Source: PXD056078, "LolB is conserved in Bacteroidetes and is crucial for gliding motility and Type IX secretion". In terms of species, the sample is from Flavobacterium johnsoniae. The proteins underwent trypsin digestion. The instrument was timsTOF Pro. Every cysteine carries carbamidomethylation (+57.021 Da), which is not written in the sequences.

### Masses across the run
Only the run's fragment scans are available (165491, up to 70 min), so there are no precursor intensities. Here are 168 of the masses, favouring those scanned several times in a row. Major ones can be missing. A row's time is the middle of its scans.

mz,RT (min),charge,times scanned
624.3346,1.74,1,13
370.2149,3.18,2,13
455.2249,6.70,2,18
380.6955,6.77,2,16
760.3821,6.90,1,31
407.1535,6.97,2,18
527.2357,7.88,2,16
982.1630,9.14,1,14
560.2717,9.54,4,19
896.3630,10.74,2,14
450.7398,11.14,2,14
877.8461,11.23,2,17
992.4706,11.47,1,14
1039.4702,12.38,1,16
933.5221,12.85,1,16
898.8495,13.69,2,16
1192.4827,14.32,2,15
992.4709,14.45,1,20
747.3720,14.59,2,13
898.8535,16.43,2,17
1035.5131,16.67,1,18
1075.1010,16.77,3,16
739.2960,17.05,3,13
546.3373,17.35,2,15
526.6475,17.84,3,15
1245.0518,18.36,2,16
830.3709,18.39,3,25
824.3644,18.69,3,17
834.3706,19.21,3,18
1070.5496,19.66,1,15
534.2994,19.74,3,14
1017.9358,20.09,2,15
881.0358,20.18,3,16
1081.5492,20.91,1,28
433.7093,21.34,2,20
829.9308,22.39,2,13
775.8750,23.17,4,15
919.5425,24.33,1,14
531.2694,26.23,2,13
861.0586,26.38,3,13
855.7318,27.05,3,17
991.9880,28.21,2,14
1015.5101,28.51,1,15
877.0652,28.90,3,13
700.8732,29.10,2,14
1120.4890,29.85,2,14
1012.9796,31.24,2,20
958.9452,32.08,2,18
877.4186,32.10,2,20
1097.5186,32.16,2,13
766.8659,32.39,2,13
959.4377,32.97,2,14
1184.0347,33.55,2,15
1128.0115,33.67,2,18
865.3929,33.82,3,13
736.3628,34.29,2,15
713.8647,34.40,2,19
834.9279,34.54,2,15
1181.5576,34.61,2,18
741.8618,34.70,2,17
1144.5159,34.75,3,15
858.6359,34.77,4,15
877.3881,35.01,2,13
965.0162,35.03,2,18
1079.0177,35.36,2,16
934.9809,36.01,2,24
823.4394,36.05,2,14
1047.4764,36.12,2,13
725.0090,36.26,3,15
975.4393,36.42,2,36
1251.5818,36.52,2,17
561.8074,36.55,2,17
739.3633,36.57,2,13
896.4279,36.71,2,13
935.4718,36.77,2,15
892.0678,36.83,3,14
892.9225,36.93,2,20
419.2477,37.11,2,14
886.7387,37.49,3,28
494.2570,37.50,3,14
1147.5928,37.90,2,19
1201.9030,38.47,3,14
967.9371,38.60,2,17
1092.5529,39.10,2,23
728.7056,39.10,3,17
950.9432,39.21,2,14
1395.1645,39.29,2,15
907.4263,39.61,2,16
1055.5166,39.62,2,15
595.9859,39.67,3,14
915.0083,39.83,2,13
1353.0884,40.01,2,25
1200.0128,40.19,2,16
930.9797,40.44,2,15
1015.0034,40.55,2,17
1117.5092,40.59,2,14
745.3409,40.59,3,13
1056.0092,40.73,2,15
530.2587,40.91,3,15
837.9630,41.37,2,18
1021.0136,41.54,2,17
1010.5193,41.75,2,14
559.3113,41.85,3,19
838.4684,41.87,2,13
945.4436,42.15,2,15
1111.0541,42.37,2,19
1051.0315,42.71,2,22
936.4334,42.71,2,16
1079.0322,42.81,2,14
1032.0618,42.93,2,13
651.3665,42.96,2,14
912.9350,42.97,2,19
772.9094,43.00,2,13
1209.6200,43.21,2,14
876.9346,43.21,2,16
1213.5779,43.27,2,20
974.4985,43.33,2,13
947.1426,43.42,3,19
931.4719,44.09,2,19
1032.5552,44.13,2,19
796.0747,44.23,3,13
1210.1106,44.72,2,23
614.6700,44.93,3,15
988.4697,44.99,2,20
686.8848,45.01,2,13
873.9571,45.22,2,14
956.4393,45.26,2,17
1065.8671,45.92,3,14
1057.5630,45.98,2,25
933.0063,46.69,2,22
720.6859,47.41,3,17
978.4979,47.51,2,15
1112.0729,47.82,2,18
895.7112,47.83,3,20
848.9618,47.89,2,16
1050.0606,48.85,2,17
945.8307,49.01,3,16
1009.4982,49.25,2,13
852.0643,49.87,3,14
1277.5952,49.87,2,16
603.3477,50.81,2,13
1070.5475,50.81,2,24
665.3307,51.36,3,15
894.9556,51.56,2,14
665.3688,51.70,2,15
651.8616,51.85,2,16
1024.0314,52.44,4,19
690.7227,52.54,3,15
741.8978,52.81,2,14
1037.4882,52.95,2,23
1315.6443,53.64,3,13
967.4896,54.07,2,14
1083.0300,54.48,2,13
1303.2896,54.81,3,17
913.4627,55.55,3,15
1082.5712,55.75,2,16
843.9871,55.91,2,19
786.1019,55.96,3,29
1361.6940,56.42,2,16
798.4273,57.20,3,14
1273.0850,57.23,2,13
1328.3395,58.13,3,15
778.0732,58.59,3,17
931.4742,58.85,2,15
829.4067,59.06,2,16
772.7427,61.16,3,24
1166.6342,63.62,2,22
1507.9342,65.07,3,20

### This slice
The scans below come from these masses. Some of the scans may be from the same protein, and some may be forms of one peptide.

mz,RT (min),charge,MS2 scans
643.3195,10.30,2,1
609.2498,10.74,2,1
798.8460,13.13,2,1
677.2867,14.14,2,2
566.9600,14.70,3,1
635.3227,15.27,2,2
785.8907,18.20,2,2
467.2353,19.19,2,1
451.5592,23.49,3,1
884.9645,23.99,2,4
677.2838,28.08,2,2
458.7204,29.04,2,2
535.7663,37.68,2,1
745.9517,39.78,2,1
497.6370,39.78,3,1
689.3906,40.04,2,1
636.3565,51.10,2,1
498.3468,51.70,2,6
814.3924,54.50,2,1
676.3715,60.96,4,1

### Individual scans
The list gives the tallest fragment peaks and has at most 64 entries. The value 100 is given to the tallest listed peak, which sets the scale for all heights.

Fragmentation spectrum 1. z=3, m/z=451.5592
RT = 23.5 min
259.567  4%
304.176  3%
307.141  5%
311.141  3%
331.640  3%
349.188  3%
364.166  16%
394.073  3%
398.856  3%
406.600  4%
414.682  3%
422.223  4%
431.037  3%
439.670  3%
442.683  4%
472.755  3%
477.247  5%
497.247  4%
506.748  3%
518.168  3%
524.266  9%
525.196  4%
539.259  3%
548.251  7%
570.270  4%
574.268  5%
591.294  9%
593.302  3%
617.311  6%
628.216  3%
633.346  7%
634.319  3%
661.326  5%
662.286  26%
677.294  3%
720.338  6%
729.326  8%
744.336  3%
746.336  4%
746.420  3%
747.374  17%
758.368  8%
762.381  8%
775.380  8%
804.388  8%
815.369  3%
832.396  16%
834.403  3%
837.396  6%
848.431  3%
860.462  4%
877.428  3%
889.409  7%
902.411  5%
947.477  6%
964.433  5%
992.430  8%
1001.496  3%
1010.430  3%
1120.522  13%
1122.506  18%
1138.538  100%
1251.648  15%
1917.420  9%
What it could be:
#1 TLFRDENLGCK, 99%
Protein: Nucleotide-diphospho-sugar transferase (Fjoh_2514, A5FGX6)
Matched peaks: 307.141 y2; 364.166 y3; 477.247 y4; 548.251 FRDE internal; 574.268 y5-NH3; 591.294 y5; 617.311 y10-H2O^2; 633.346 b5; 720.338 y6; 762.381 b6; 1120.522 y9-H2O; 1138.538 y9

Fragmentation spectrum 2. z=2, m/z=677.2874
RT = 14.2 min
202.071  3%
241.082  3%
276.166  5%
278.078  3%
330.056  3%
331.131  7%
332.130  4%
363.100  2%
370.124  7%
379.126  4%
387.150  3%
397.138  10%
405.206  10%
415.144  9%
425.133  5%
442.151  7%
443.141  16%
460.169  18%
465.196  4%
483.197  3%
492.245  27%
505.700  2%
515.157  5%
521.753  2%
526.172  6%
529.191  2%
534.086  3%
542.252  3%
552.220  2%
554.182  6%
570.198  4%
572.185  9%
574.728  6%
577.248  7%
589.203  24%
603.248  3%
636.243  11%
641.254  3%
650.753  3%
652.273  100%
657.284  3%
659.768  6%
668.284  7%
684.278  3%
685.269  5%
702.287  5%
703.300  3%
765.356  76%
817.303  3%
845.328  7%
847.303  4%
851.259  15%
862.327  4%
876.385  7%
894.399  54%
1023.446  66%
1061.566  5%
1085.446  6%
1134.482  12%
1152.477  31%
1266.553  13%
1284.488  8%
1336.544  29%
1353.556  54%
What it could be:
#1 SNEEELCSETR, 99%
Protein: Nucleotide-diphospho-sugar transferase (Fjoh_2514, A5FGX6)
Matched peaks: 276.166 y2; 331.131 b3; 405.206 y3; 442.151 b4-H2O; 443.141 b4-NH3; 460.169 b4; 492.245 y4; 572.185 b5-NH3; 589.203 b5; 652.273 y5; 668.284 prec-H2O^2; 684.278 b6-H2O; 685.269 b6-NH3; 702.287 b6; 765.356 y6; 862.327 b7; 876.385 y7-H2O; 894.399 y7; 1023.446 y8; 1134.482 y9-H2O; 1152.477 y9; 1353.556 prec

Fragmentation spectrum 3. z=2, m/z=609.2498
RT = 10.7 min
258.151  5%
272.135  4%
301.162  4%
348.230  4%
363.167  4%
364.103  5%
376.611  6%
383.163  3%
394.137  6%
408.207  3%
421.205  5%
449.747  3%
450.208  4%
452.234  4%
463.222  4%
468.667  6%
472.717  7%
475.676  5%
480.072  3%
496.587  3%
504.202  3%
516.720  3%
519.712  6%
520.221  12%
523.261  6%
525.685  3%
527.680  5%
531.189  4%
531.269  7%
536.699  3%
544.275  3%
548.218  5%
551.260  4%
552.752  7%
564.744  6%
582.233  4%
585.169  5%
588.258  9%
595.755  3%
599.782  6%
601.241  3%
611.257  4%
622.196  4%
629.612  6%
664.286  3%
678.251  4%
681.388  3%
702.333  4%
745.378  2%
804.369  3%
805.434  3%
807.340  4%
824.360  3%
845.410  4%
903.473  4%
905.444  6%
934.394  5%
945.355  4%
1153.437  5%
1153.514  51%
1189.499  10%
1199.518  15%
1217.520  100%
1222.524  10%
What it could be: no reliable match

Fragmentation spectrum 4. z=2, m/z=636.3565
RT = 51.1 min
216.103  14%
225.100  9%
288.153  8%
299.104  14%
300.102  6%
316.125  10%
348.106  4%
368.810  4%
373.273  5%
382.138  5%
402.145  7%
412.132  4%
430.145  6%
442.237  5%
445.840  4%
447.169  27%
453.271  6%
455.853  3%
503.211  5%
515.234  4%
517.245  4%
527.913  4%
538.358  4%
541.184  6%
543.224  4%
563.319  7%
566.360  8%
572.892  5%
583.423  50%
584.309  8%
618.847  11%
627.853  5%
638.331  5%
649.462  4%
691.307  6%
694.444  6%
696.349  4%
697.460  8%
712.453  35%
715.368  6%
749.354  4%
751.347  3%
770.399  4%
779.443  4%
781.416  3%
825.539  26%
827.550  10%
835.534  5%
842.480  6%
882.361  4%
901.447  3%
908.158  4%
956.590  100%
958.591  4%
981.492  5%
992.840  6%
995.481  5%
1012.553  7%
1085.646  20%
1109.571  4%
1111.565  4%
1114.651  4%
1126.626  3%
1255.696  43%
What it could be:
#1 WEMIEPIILK, 99%
Protein: O-acetyl-ADP-ribose deacetylase (Regulator of RNase III), contains Macro domain (SAMN05444388_10963, A0A1M5RZ34)
Matched peaks: 316.125 b2; 447.169 b3; 453.271 IEPI internal; 583.423 y5; 627.853 prec-NH3^2; 694.444 y6-H2O; 712.453 y6; 825.539 y7; 956.590 y8; 1085.646 y9

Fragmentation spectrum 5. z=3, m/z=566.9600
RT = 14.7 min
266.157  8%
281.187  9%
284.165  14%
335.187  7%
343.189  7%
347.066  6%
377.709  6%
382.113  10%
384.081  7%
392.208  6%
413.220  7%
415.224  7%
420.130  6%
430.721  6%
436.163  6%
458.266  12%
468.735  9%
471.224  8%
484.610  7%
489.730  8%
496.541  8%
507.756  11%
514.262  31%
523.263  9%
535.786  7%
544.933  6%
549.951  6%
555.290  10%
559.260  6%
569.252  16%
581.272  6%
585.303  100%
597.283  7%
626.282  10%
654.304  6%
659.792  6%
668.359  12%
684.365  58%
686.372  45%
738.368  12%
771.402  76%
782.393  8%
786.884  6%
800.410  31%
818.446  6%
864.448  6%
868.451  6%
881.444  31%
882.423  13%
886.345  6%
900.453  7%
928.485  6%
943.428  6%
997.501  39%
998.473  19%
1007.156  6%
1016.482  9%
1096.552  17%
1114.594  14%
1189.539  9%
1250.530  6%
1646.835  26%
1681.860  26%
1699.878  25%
What it could be:
#1 KSLEEVNQSVATEHK, 99%
Protein: Divalent metal cation transporter MntH (mntH, A5FLF3)
Matched peaks: 413.220 y3; 458.266 b4; 471.224 EVNQ internal; 514.262 y4; 585.303 y5; 668.359 b6-H2O; 684.365 y6; 686.372 b6; 771.402 y7; 782.393 b7-H2O; 800.410 b7; 881.444 y8-H2O; 882.423 y8-NH3; 928.485 b8; 997.501 b9-H2O; 998.473 b9-NH3; 1096.552 b10-H2O; 1114.594 b10

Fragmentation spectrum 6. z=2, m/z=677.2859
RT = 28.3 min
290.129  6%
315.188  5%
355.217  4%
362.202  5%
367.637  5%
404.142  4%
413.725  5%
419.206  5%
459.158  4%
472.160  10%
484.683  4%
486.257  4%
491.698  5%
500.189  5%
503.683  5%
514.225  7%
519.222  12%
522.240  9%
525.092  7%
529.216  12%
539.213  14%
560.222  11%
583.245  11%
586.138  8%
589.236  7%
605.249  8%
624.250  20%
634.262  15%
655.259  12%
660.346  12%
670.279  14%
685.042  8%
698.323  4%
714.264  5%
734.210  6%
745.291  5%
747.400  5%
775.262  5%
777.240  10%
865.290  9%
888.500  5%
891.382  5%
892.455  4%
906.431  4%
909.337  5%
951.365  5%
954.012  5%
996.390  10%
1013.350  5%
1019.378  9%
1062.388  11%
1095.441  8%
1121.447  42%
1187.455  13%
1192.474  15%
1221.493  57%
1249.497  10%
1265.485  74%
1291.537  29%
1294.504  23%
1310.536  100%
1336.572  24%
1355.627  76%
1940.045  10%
What it could be: no confident match

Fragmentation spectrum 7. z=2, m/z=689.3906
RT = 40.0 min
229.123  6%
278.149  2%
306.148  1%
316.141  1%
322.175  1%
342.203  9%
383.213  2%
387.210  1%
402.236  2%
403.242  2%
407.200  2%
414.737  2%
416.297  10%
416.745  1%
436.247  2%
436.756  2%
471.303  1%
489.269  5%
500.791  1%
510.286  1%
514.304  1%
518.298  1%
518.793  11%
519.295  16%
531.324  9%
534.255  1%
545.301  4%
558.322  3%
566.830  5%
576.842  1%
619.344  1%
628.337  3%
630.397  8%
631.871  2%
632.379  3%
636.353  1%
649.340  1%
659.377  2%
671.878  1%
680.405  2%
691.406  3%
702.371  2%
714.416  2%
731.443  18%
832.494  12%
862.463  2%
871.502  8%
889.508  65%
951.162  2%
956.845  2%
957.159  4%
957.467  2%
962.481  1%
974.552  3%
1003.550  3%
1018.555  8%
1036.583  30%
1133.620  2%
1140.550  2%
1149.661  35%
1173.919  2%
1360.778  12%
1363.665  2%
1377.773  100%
What it could be:
#1 DLLFGTTVDKLR, 50%
#2 DILFGTTVDKLR, 50%
The I/L forms fit the peaks equally well.
Protein: Divalent metal cation transporter MntH (mntH, A5FLF3)
Matched peaks, taking the likeliest candidate: 342.203 b3; 416.297 y3; 416.745 y7^2; 436.247 y8-H2O^2; 489.269 b4; 510.286 y9-NH3^2; 514.304 y4-NH3; 518.793 y9^2; 531.324 y4; 566.830 y10-NH3^2; 630.397 y5; 631.871 y11^2; 714.416 y6-NH3; 731.443 y6; 832.494 y7; 871.502 y8-H2O; 889.508 y8; 962.481 b9; 1018.555 y9-H2O; 1036.583 y9; 1149.661 y10; 1377.773 prec

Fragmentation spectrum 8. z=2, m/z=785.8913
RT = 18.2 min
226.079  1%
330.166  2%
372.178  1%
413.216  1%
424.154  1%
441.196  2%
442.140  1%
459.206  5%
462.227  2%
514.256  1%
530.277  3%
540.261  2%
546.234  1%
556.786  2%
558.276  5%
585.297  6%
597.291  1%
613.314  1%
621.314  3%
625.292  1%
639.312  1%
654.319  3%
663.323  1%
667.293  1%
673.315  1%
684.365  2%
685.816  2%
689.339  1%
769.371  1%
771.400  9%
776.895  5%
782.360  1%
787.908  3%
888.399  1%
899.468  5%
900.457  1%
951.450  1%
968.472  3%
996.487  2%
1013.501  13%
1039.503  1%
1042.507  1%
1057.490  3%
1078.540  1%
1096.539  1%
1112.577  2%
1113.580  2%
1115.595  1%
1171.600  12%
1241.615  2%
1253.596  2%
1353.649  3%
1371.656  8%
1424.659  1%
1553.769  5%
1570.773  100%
Compared with scan 5, the neutral mass is about 128.09 Da lighter. Recurring here: that scan's y3, y4, y5, y6 and y7. Moved by the same mass: scan 5's b6 to 558.276 (b5 here).
What it could be:
#1 SLEEVNQSVATEHK, 99%
Protein: Divalent metal cation transporter MntH (mntH, A5FLF3)
Matched peaks: 330.166 b3; 372.178 LEE internal; 413.216 y3; 441.196 b4-H2O; 459.206 b4; 514.256 y4; 540.261 b5-H2O; 556.786 y10^2; 558.276 b5; 585.297 y5; 621.314 y11^2; 654.319 b6-H2O; 684.365 y6; 771.400 y7; 776.895 prec-H2O^2; 782.360 b7-H2O; 899.468 y8; 968.472 b9-H2O; 996.487 y9-NH3; 1013.501 y9; 1039.503 b10-H2O; 1112.577 y10; 1113.580 y10+i; 1241.615 y11; 1353.649 y12-NH3; 1424.659 b13; 1570.773 prec

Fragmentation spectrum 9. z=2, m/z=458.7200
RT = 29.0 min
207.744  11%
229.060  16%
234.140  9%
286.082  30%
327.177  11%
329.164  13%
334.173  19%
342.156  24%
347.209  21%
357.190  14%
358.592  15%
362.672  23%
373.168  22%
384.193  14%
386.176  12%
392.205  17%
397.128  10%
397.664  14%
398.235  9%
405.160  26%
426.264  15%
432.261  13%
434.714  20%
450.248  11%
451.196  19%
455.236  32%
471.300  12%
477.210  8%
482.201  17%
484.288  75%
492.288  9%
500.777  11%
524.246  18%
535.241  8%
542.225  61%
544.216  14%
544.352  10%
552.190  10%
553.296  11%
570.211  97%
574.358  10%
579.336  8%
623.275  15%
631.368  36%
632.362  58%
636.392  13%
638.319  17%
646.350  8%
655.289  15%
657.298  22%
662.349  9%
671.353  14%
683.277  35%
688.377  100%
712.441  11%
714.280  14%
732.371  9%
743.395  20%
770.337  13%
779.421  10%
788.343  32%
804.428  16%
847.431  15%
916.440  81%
What it could be:
#1 MN[Ammonia-loss]GFHISK, 55%
Protein: Divalent metal cation transporter MntH (mntH, A5FLF3), if the peptide is right
Matched peaks: 229.060 b2; 286.082 b3; 342.156 b6^2; 384.193 y7-H2O^2; 484.288 y4; 570.211 b5; 631.368 y5; 671.353 y6-NH3; 688.377 y6; 770.337 b7; 916.440 prec

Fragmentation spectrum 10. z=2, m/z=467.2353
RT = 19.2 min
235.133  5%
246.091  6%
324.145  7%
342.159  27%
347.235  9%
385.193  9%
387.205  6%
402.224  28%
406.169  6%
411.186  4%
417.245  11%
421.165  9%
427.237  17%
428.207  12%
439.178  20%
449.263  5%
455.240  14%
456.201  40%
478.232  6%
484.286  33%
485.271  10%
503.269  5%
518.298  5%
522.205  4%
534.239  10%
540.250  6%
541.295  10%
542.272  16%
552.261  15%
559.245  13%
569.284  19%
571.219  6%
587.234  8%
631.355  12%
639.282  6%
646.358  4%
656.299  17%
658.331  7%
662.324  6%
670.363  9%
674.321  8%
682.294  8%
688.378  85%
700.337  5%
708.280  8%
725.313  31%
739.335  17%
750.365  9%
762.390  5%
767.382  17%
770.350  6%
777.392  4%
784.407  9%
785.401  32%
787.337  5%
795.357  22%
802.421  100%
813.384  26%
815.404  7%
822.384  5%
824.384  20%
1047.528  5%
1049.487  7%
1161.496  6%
What it could be:
#1 MNGFHISK, 99%
Protein: Divalent metal cation transporter MntH (mntH, A5FLF3)
Matched peaks: 246.091 b2; 342.159 GFH internal; 347.235 y3; 455.240 GFHI internal; 456.201 NGFH internal; 484.286 y4; 559.245 a5; 587.234 b5; 631.355 y5; 670.363 y6-H2O; 688.378 y6; 700.337 b6; 784.407 y7-H2O; 785.401 y7-NH3; 802.421 y7

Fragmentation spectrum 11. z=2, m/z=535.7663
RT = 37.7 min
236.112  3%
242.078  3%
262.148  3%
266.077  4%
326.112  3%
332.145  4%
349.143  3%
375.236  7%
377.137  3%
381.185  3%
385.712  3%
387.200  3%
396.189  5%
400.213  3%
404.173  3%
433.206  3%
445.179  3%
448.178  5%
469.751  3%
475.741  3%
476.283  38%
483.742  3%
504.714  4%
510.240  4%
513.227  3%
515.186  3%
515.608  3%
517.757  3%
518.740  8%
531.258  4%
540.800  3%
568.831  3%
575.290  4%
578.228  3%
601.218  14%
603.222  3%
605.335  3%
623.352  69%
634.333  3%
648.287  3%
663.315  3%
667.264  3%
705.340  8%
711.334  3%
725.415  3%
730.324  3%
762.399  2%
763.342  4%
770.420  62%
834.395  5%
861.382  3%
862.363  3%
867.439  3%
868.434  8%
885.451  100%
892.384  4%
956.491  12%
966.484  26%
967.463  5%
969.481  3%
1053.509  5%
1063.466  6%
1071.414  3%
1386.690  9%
What it could be:
#1 NADFFTLSR, 99%
Protein: Nucleotide-diphospho-sugar transferase (Fjoh_2514, A5FGX6)
Matched peaks: 262.148 y2; 375.236 y3; 385.712 y6^2; 396.189 FFT internal; 448.178 b4; 476.283 y4; 578.228 b5-NH3; 605.335 y5-H2O; 623.352 y5; 770.420 y6; 867.439 y7-H2O; 868.434 y7-NH3; 885.451 y7; 956.491 y8

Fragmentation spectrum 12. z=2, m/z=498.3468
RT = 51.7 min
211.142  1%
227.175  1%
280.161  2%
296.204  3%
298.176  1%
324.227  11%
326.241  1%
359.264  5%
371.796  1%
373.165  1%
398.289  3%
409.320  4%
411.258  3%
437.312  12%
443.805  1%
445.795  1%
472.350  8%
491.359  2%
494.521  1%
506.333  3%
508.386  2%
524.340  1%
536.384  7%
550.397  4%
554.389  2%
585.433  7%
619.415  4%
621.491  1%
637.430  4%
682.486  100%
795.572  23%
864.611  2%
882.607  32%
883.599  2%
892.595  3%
What it could be:
#1 ISIPLLIVK, 99%
Protein: Divalent metal cation transporter MntH (mntH, A5FLF3)
Matched peaks: 211.142 IP internal; 227.175 LL internal; 298.176 SIP internal; 324.227 IPL internal; 326.241 LIV internal; 359.264 y3; 398.289 y7^2; 411.258 b4; 437.312 IPLL internal; 472.350 y4; 506.333 b5-H2O; 524.340 b5; 536.384 PLLIV internal; 585.433 y5; 619.415 b6-H2O; 637.430 b6; 682.486 y6; 795.572 y7; 882.607 y8

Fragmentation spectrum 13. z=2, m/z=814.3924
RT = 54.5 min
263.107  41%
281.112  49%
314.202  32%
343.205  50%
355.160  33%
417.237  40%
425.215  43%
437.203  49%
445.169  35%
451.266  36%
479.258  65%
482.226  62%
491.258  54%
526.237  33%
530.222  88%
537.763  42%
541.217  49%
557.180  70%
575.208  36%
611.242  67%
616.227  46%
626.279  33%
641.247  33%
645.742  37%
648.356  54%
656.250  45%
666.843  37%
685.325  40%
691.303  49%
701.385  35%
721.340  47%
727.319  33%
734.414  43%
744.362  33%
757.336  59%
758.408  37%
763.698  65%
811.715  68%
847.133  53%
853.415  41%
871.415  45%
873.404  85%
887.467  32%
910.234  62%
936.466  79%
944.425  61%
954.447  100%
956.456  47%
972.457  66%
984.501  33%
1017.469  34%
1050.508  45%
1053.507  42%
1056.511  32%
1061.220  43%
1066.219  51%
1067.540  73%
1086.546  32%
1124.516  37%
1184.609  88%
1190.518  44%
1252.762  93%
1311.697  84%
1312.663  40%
What it could be:
#1 TLSDNNVEVIVYDF, 90%
Protein: O-acetyl-ADP-ribose deacetylase (Regulator of RNase III), contains Macro domain (SAMN05444388_10963, A0A1M5RZ34)
Matched peaks: 281.112 y2; 727.319 b7-NH3; 873.404 b8; 954.447 b9-H2O; 972.457 b9; 1067.540 b10-H2O; 1184.609 b11

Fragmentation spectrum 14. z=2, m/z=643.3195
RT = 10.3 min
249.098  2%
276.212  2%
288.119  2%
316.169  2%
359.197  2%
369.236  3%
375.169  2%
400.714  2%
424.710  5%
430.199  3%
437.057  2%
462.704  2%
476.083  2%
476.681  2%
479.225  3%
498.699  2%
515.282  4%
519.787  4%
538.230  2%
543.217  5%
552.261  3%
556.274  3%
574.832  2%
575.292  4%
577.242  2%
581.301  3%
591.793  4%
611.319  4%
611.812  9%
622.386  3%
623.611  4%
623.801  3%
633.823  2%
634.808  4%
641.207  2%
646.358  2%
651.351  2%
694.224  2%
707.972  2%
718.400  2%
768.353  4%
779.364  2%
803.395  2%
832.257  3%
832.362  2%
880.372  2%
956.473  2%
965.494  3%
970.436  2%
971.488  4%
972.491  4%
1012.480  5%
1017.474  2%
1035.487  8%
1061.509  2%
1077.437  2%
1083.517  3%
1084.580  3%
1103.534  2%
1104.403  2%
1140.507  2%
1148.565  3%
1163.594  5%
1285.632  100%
What it could be:
#1 HIGGSNLQM[Oxidation]GQK, 90%
Protein: Nucleotide-diphospho-sugar transferase (Fjoh_2514, A5FGX6)
Matched peaks: 479.225 y4; 611.319 prec-CH4SO^2; 634.808 prec-NH3^2; 971.488 y10-CH4SO; 972.491 y10-CH4SO+i; 1017.474 y10-H2O; 1035.487 y10; 1084.580 y11-CH4SO; 1148.565 y11; 1285.632 prec

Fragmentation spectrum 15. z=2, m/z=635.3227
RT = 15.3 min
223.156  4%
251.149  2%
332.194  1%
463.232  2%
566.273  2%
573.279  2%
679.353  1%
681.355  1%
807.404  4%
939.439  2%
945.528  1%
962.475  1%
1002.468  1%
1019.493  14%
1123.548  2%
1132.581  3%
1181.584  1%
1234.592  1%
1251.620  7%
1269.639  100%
Against scan 14, this peptide measures about 15.99 Da lighter. Shifted by that mass: that scan's y4 to 463.232, y10 to 1019.493, y11 to 1132.581.
What it could be:
#1 HIGGSNLQMGQK, 99%
Protein: Nucleotide-diphospho-sugar transferase (Fjoh_2514, A5FGX6)
Matched peaks: 223.156 a2; 251.149 b2; 332.194 y3; 463.232 y4; 566.273 b6; 679.353 b7; 807.404 b8; 962.475 y9; 1002.468 y10-NH3; 1019.493 y10; 1123.548 b11; 1132.581 y11; 1269.639 prec

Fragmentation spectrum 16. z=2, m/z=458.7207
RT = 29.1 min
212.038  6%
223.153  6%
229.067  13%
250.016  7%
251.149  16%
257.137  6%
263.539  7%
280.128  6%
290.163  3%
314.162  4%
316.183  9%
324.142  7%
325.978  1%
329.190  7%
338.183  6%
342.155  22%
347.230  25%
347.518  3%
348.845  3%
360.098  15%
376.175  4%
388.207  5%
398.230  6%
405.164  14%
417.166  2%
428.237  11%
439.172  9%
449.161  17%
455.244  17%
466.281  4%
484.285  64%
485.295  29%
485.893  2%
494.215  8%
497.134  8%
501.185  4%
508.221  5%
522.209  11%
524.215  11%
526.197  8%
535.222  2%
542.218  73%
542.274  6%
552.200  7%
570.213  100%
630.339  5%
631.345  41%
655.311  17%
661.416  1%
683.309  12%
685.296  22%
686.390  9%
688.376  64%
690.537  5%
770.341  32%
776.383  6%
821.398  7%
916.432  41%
Relative to scan 10, this peptide measures about 17.03 Da lighter. Shared peaks include that scan's y3, y4, y5 and y6. Shifted by that mass: that scan's b2 to 229.067, b5 to 570.213, b6 to 683.309.
What it could be:
#1 MN[Ammonia-loss]GFHISK, 65%
Protein: Divalent metal cation transporter MntH (mntH, A5FLF3), if the peptide is right
Matched peaks: 212.038 b2-NH3; 229.067 b2; 251.149 HI internal; 316.183 y5^2; 338.183 HIS internal; 342.155 b6^2; 347.230 y3; 439.172 N[Ammonia-loss]GFH internal; 455.244 GFHI internal; 466.281 y4-H2O; 484.285 y4; 542.218 a5; 552.200 b5-H2O; 570.213 b5; 631.345 y5; 683.309 b6; 688.376 y6; 770.341 b7; 916.432 prec

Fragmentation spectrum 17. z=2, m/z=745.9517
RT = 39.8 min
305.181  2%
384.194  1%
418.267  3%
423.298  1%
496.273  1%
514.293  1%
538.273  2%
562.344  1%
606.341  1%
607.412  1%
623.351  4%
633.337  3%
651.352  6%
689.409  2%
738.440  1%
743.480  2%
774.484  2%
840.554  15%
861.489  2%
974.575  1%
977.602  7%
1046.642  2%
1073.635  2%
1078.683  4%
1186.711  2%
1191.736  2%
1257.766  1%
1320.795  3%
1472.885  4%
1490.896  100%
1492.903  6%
What it could be:
#1 LGEITHPILVLASK, 99%
Protein: Nucleotide-diphospho-sugar transferase (Fjoh_2514, A5FGX6)
Matched peaks: 305.181 y3; 418.267 y4; 423.298 PILV internal; 496.273 b5-H2O; 514.293 b5; 623.351 a6; 633.337 b6-H2O; 651.352 b6; 689.409 y13^2; 840.554 y8; 861.489 b8; 974.575 b9; 977.602 y9; 1073.635 b10; 1078.683 y10; 1186.711 b11; 1191.736 y11; 1257.766 b12; 1320.795 y12; 1490.896 prec

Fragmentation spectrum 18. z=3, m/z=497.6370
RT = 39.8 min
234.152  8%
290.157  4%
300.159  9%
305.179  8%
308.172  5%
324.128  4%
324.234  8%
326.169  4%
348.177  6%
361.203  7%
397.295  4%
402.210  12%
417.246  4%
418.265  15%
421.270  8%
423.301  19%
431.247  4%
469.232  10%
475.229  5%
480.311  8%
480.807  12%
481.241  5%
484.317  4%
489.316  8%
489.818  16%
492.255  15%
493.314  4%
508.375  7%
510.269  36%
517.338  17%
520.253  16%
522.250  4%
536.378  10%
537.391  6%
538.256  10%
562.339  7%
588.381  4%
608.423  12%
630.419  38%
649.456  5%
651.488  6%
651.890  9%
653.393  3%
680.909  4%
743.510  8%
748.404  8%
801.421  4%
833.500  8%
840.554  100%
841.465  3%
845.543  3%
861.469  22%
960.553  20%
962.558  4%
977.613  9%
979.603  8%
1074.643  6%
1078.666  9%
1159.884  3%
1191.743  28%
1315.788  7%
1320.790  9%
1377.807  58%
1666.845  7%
Same neutral mass as scan 17, in a different charge state and at about the same time. Shared peaks include that scan's b8, y3, y4, y8, y9, y10, y11 and y12.
What it could be:
#1 LGEITHPILVLASK, 99%
Protein: Nucleotide-diphospho-sugar transferase (Fjoh_2514, A5FGX6)
Matched peaks: 300.159 b3; 305.179 y3; 418.265 y4; 431.247 b8^2; 480.311 y9-H2O^2; 480.807 y9-NH3^2; 481.241 EITH internal; 489.316 y9^2; 517.338 y5; 536.378 PILVL internal; 630.419 y6; 651.890 y12-H2O^2; 743.510 y7; 748.404 b7; 840.554 y8; 861.469 b8; 977.613 y9; 1078.666 y10; 1191.743 y11; 1320.790 y12; 1377.807 y13

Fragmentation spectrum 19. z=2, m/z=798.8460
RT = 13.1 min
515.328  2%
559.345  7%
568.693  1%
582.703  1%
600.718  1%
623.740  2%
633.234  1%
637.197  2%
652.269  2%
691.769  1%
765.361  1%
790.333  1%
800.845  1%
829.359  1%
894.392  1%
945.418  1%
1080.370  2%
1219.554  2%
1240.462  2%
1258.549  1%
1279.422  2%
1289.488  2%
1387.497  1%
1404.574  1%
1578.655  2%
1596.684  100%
Against scan 2, this peptide measures about 243.12 Da heavier. Shared peaks include that scan's y5, y6 and y7. Moved by the same mass: scan 2's b6 to 945.418 (b8 here).
What it could be:
#1 DKSNEEELCSETR, 90%
Protein: Nucleotide-diphospho-sugar transferase (Fjoh_2514, A5FGX6)
Matched peaks: 652.269 y5; 765.361 y6; 790.333 prec-NH3^2; 894.392 y7; 945.418 b8; 1404.574 b12-H2O; 1596.684 prec

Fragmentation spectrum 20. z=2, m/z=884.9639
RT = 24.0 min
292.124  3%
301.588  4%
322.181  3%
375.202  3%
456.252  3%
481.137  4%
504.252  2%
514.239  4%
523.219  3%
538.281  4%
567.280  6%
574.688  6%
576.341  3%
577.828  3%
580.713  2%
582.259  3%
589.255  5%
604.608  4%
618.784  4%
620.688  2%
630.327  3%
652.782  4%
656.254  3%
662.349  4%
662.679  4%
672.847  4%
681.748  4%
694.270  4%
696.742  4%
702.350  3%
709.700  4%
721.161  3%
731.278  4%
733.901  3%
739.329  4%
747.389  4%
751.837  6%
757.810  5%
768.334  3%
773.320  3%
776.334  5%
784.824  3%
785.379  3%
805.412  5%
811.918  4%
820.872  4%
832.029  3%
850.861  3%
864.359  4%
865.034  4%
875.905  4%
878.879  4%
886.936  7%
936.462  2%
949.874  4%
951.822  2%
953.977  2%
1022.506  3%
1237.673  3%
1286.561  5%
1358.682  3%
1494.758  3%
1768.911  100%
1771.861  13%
What it could be: no confident match

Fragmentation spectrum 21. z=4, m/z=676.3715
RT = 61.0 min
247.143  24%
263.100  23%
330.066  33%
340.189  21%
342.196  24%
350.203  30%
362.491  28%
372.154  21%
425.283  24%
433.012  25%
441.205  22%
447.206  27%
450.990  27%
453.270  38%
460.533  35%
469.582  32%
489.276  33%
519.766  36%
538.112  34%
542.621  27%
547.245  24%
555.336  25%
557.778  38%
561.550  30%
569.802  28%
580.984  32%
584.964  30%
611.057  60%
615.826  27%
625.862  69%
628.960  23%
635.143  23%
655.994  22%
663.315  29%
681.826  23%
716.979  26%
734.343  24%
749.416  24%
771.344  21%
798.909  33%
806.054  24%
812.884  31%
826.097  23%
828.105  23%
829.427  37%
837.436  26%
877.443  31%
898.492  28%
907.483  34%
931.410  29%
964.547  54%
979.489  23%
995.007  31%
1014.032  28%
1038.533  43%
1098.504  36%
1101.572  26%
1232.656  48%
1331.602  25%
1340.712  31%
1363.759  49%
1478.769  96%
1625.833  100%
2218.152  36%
What it could be:
#1 IIPEIINNGLFDILVMGTHGHTGLK, 90%
Protein: Divalent metal cation transporter MntH (mntH, A5FLF3)
Matched peaks: 340.189 IPE internal; 453.270 b4; 489.276 LFDI internal; 519.766 y10^2; 542.621 y15^3; 555.336 y5; 749.416 y7; 826.097 y23^3; 898.492 y17^2; 907.483 y9; 964.547 b9; 1038.533 y10; 1232.656 y12-H2O; 1363.759 y13; 1478.769 y14; 1625.833 y15

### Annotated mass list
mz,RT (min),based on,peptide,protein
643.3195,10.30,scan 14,HIGGSNLQM[Oxidation]GQK,Nucleotide-diphospho-sugar transferase (A5FGX6)
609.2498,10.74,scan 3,unknown,-
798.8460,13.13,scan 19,DKSNEEELCSETR,Nucleotide-diphospho-sugar transferase (A5FGX6)
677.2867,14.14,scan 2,SNEEELCSETR,Nucleotide-diphospho-sugar transferase (A5FGX6)
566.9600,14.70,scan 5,KSLEEVNQSVATEHK,mntH
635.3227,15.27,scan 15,HIGGSNLQMGQK,Nucleotide-diphospho-sugar transferase (A5FGX6)
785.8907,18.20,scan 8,SLEEVNQSVATEHK,mntH
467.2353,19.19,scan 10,MNGFHISK,mntH
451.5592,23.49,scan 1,TLFRDENLGCK,Nucleotide-diphospho-sugar transferase (A5FGX6)
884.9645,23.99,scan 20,unknown,-
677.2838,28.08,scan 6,unknown,-
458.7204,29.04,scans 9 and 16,MN[Ammonia-loss]GFHISK (uncertain),"mntH, if the peptide is right"
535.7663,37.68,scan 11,NADFFTLSR,Nucleotide-diphospho-sugar transferase (A5FGX6)
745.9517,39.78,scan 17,LGEITHPILVLASK,Nucleotide-diphospho-sugar transferase (A5FGX6)
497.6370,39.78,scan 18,LGEITHPILVLASK,Nucleotide-diphospho-sugar transferase (A5FGX6)
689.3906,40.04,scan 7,DLLFGTTVDKLR (I or L uncertain),mntH
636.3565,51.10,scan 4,WEMIEPIILK,"O-acetyl-ADP-ribose deacetylase (Regulator of RNase III), contains Macro domain (A0A1M5RZ34)"
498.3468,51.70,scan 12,ISIPLLIVK,mntH
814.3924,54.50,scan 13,TLSDNNVEVIVYDF,"O-acetyl-ADP-ribose deacetylase (Regulator of RNase III), contains Macro domain (A0A1M5RZ34)"
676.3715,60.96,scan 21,IIPEIINNGLFDILVMGTHGHTGLK,mntH

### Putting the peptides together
- Scans 1, 2, 11, 14, 15, 17, 18 and 19: 6 peptides of Nucleotide-diphospho-sugar transferase (Fjoh_2514, A5FGX6). These scans cover residues 46-58, 72-82, 131-142 and 263-285 of its 308 residues.
- Scans 4 and 13: 2 peptides of O-acetyl-ADP-ribose deacetylase (Regulator of RNase III), contains Macro domain (SAMN05444388_10963, A0A1M5RZ34). These scans cover residues 133-156 of its 156 residues.
- Scans 5, 7, 8, 10, 12 and 21: 6 peptides of Divalent metal cation transporter MntH (mntH, A5FLF3). These scans cover residues 3-17, 393-400, 575-611 and 614-622 of its 622 residues. Scans 9 and 16 may belong here too.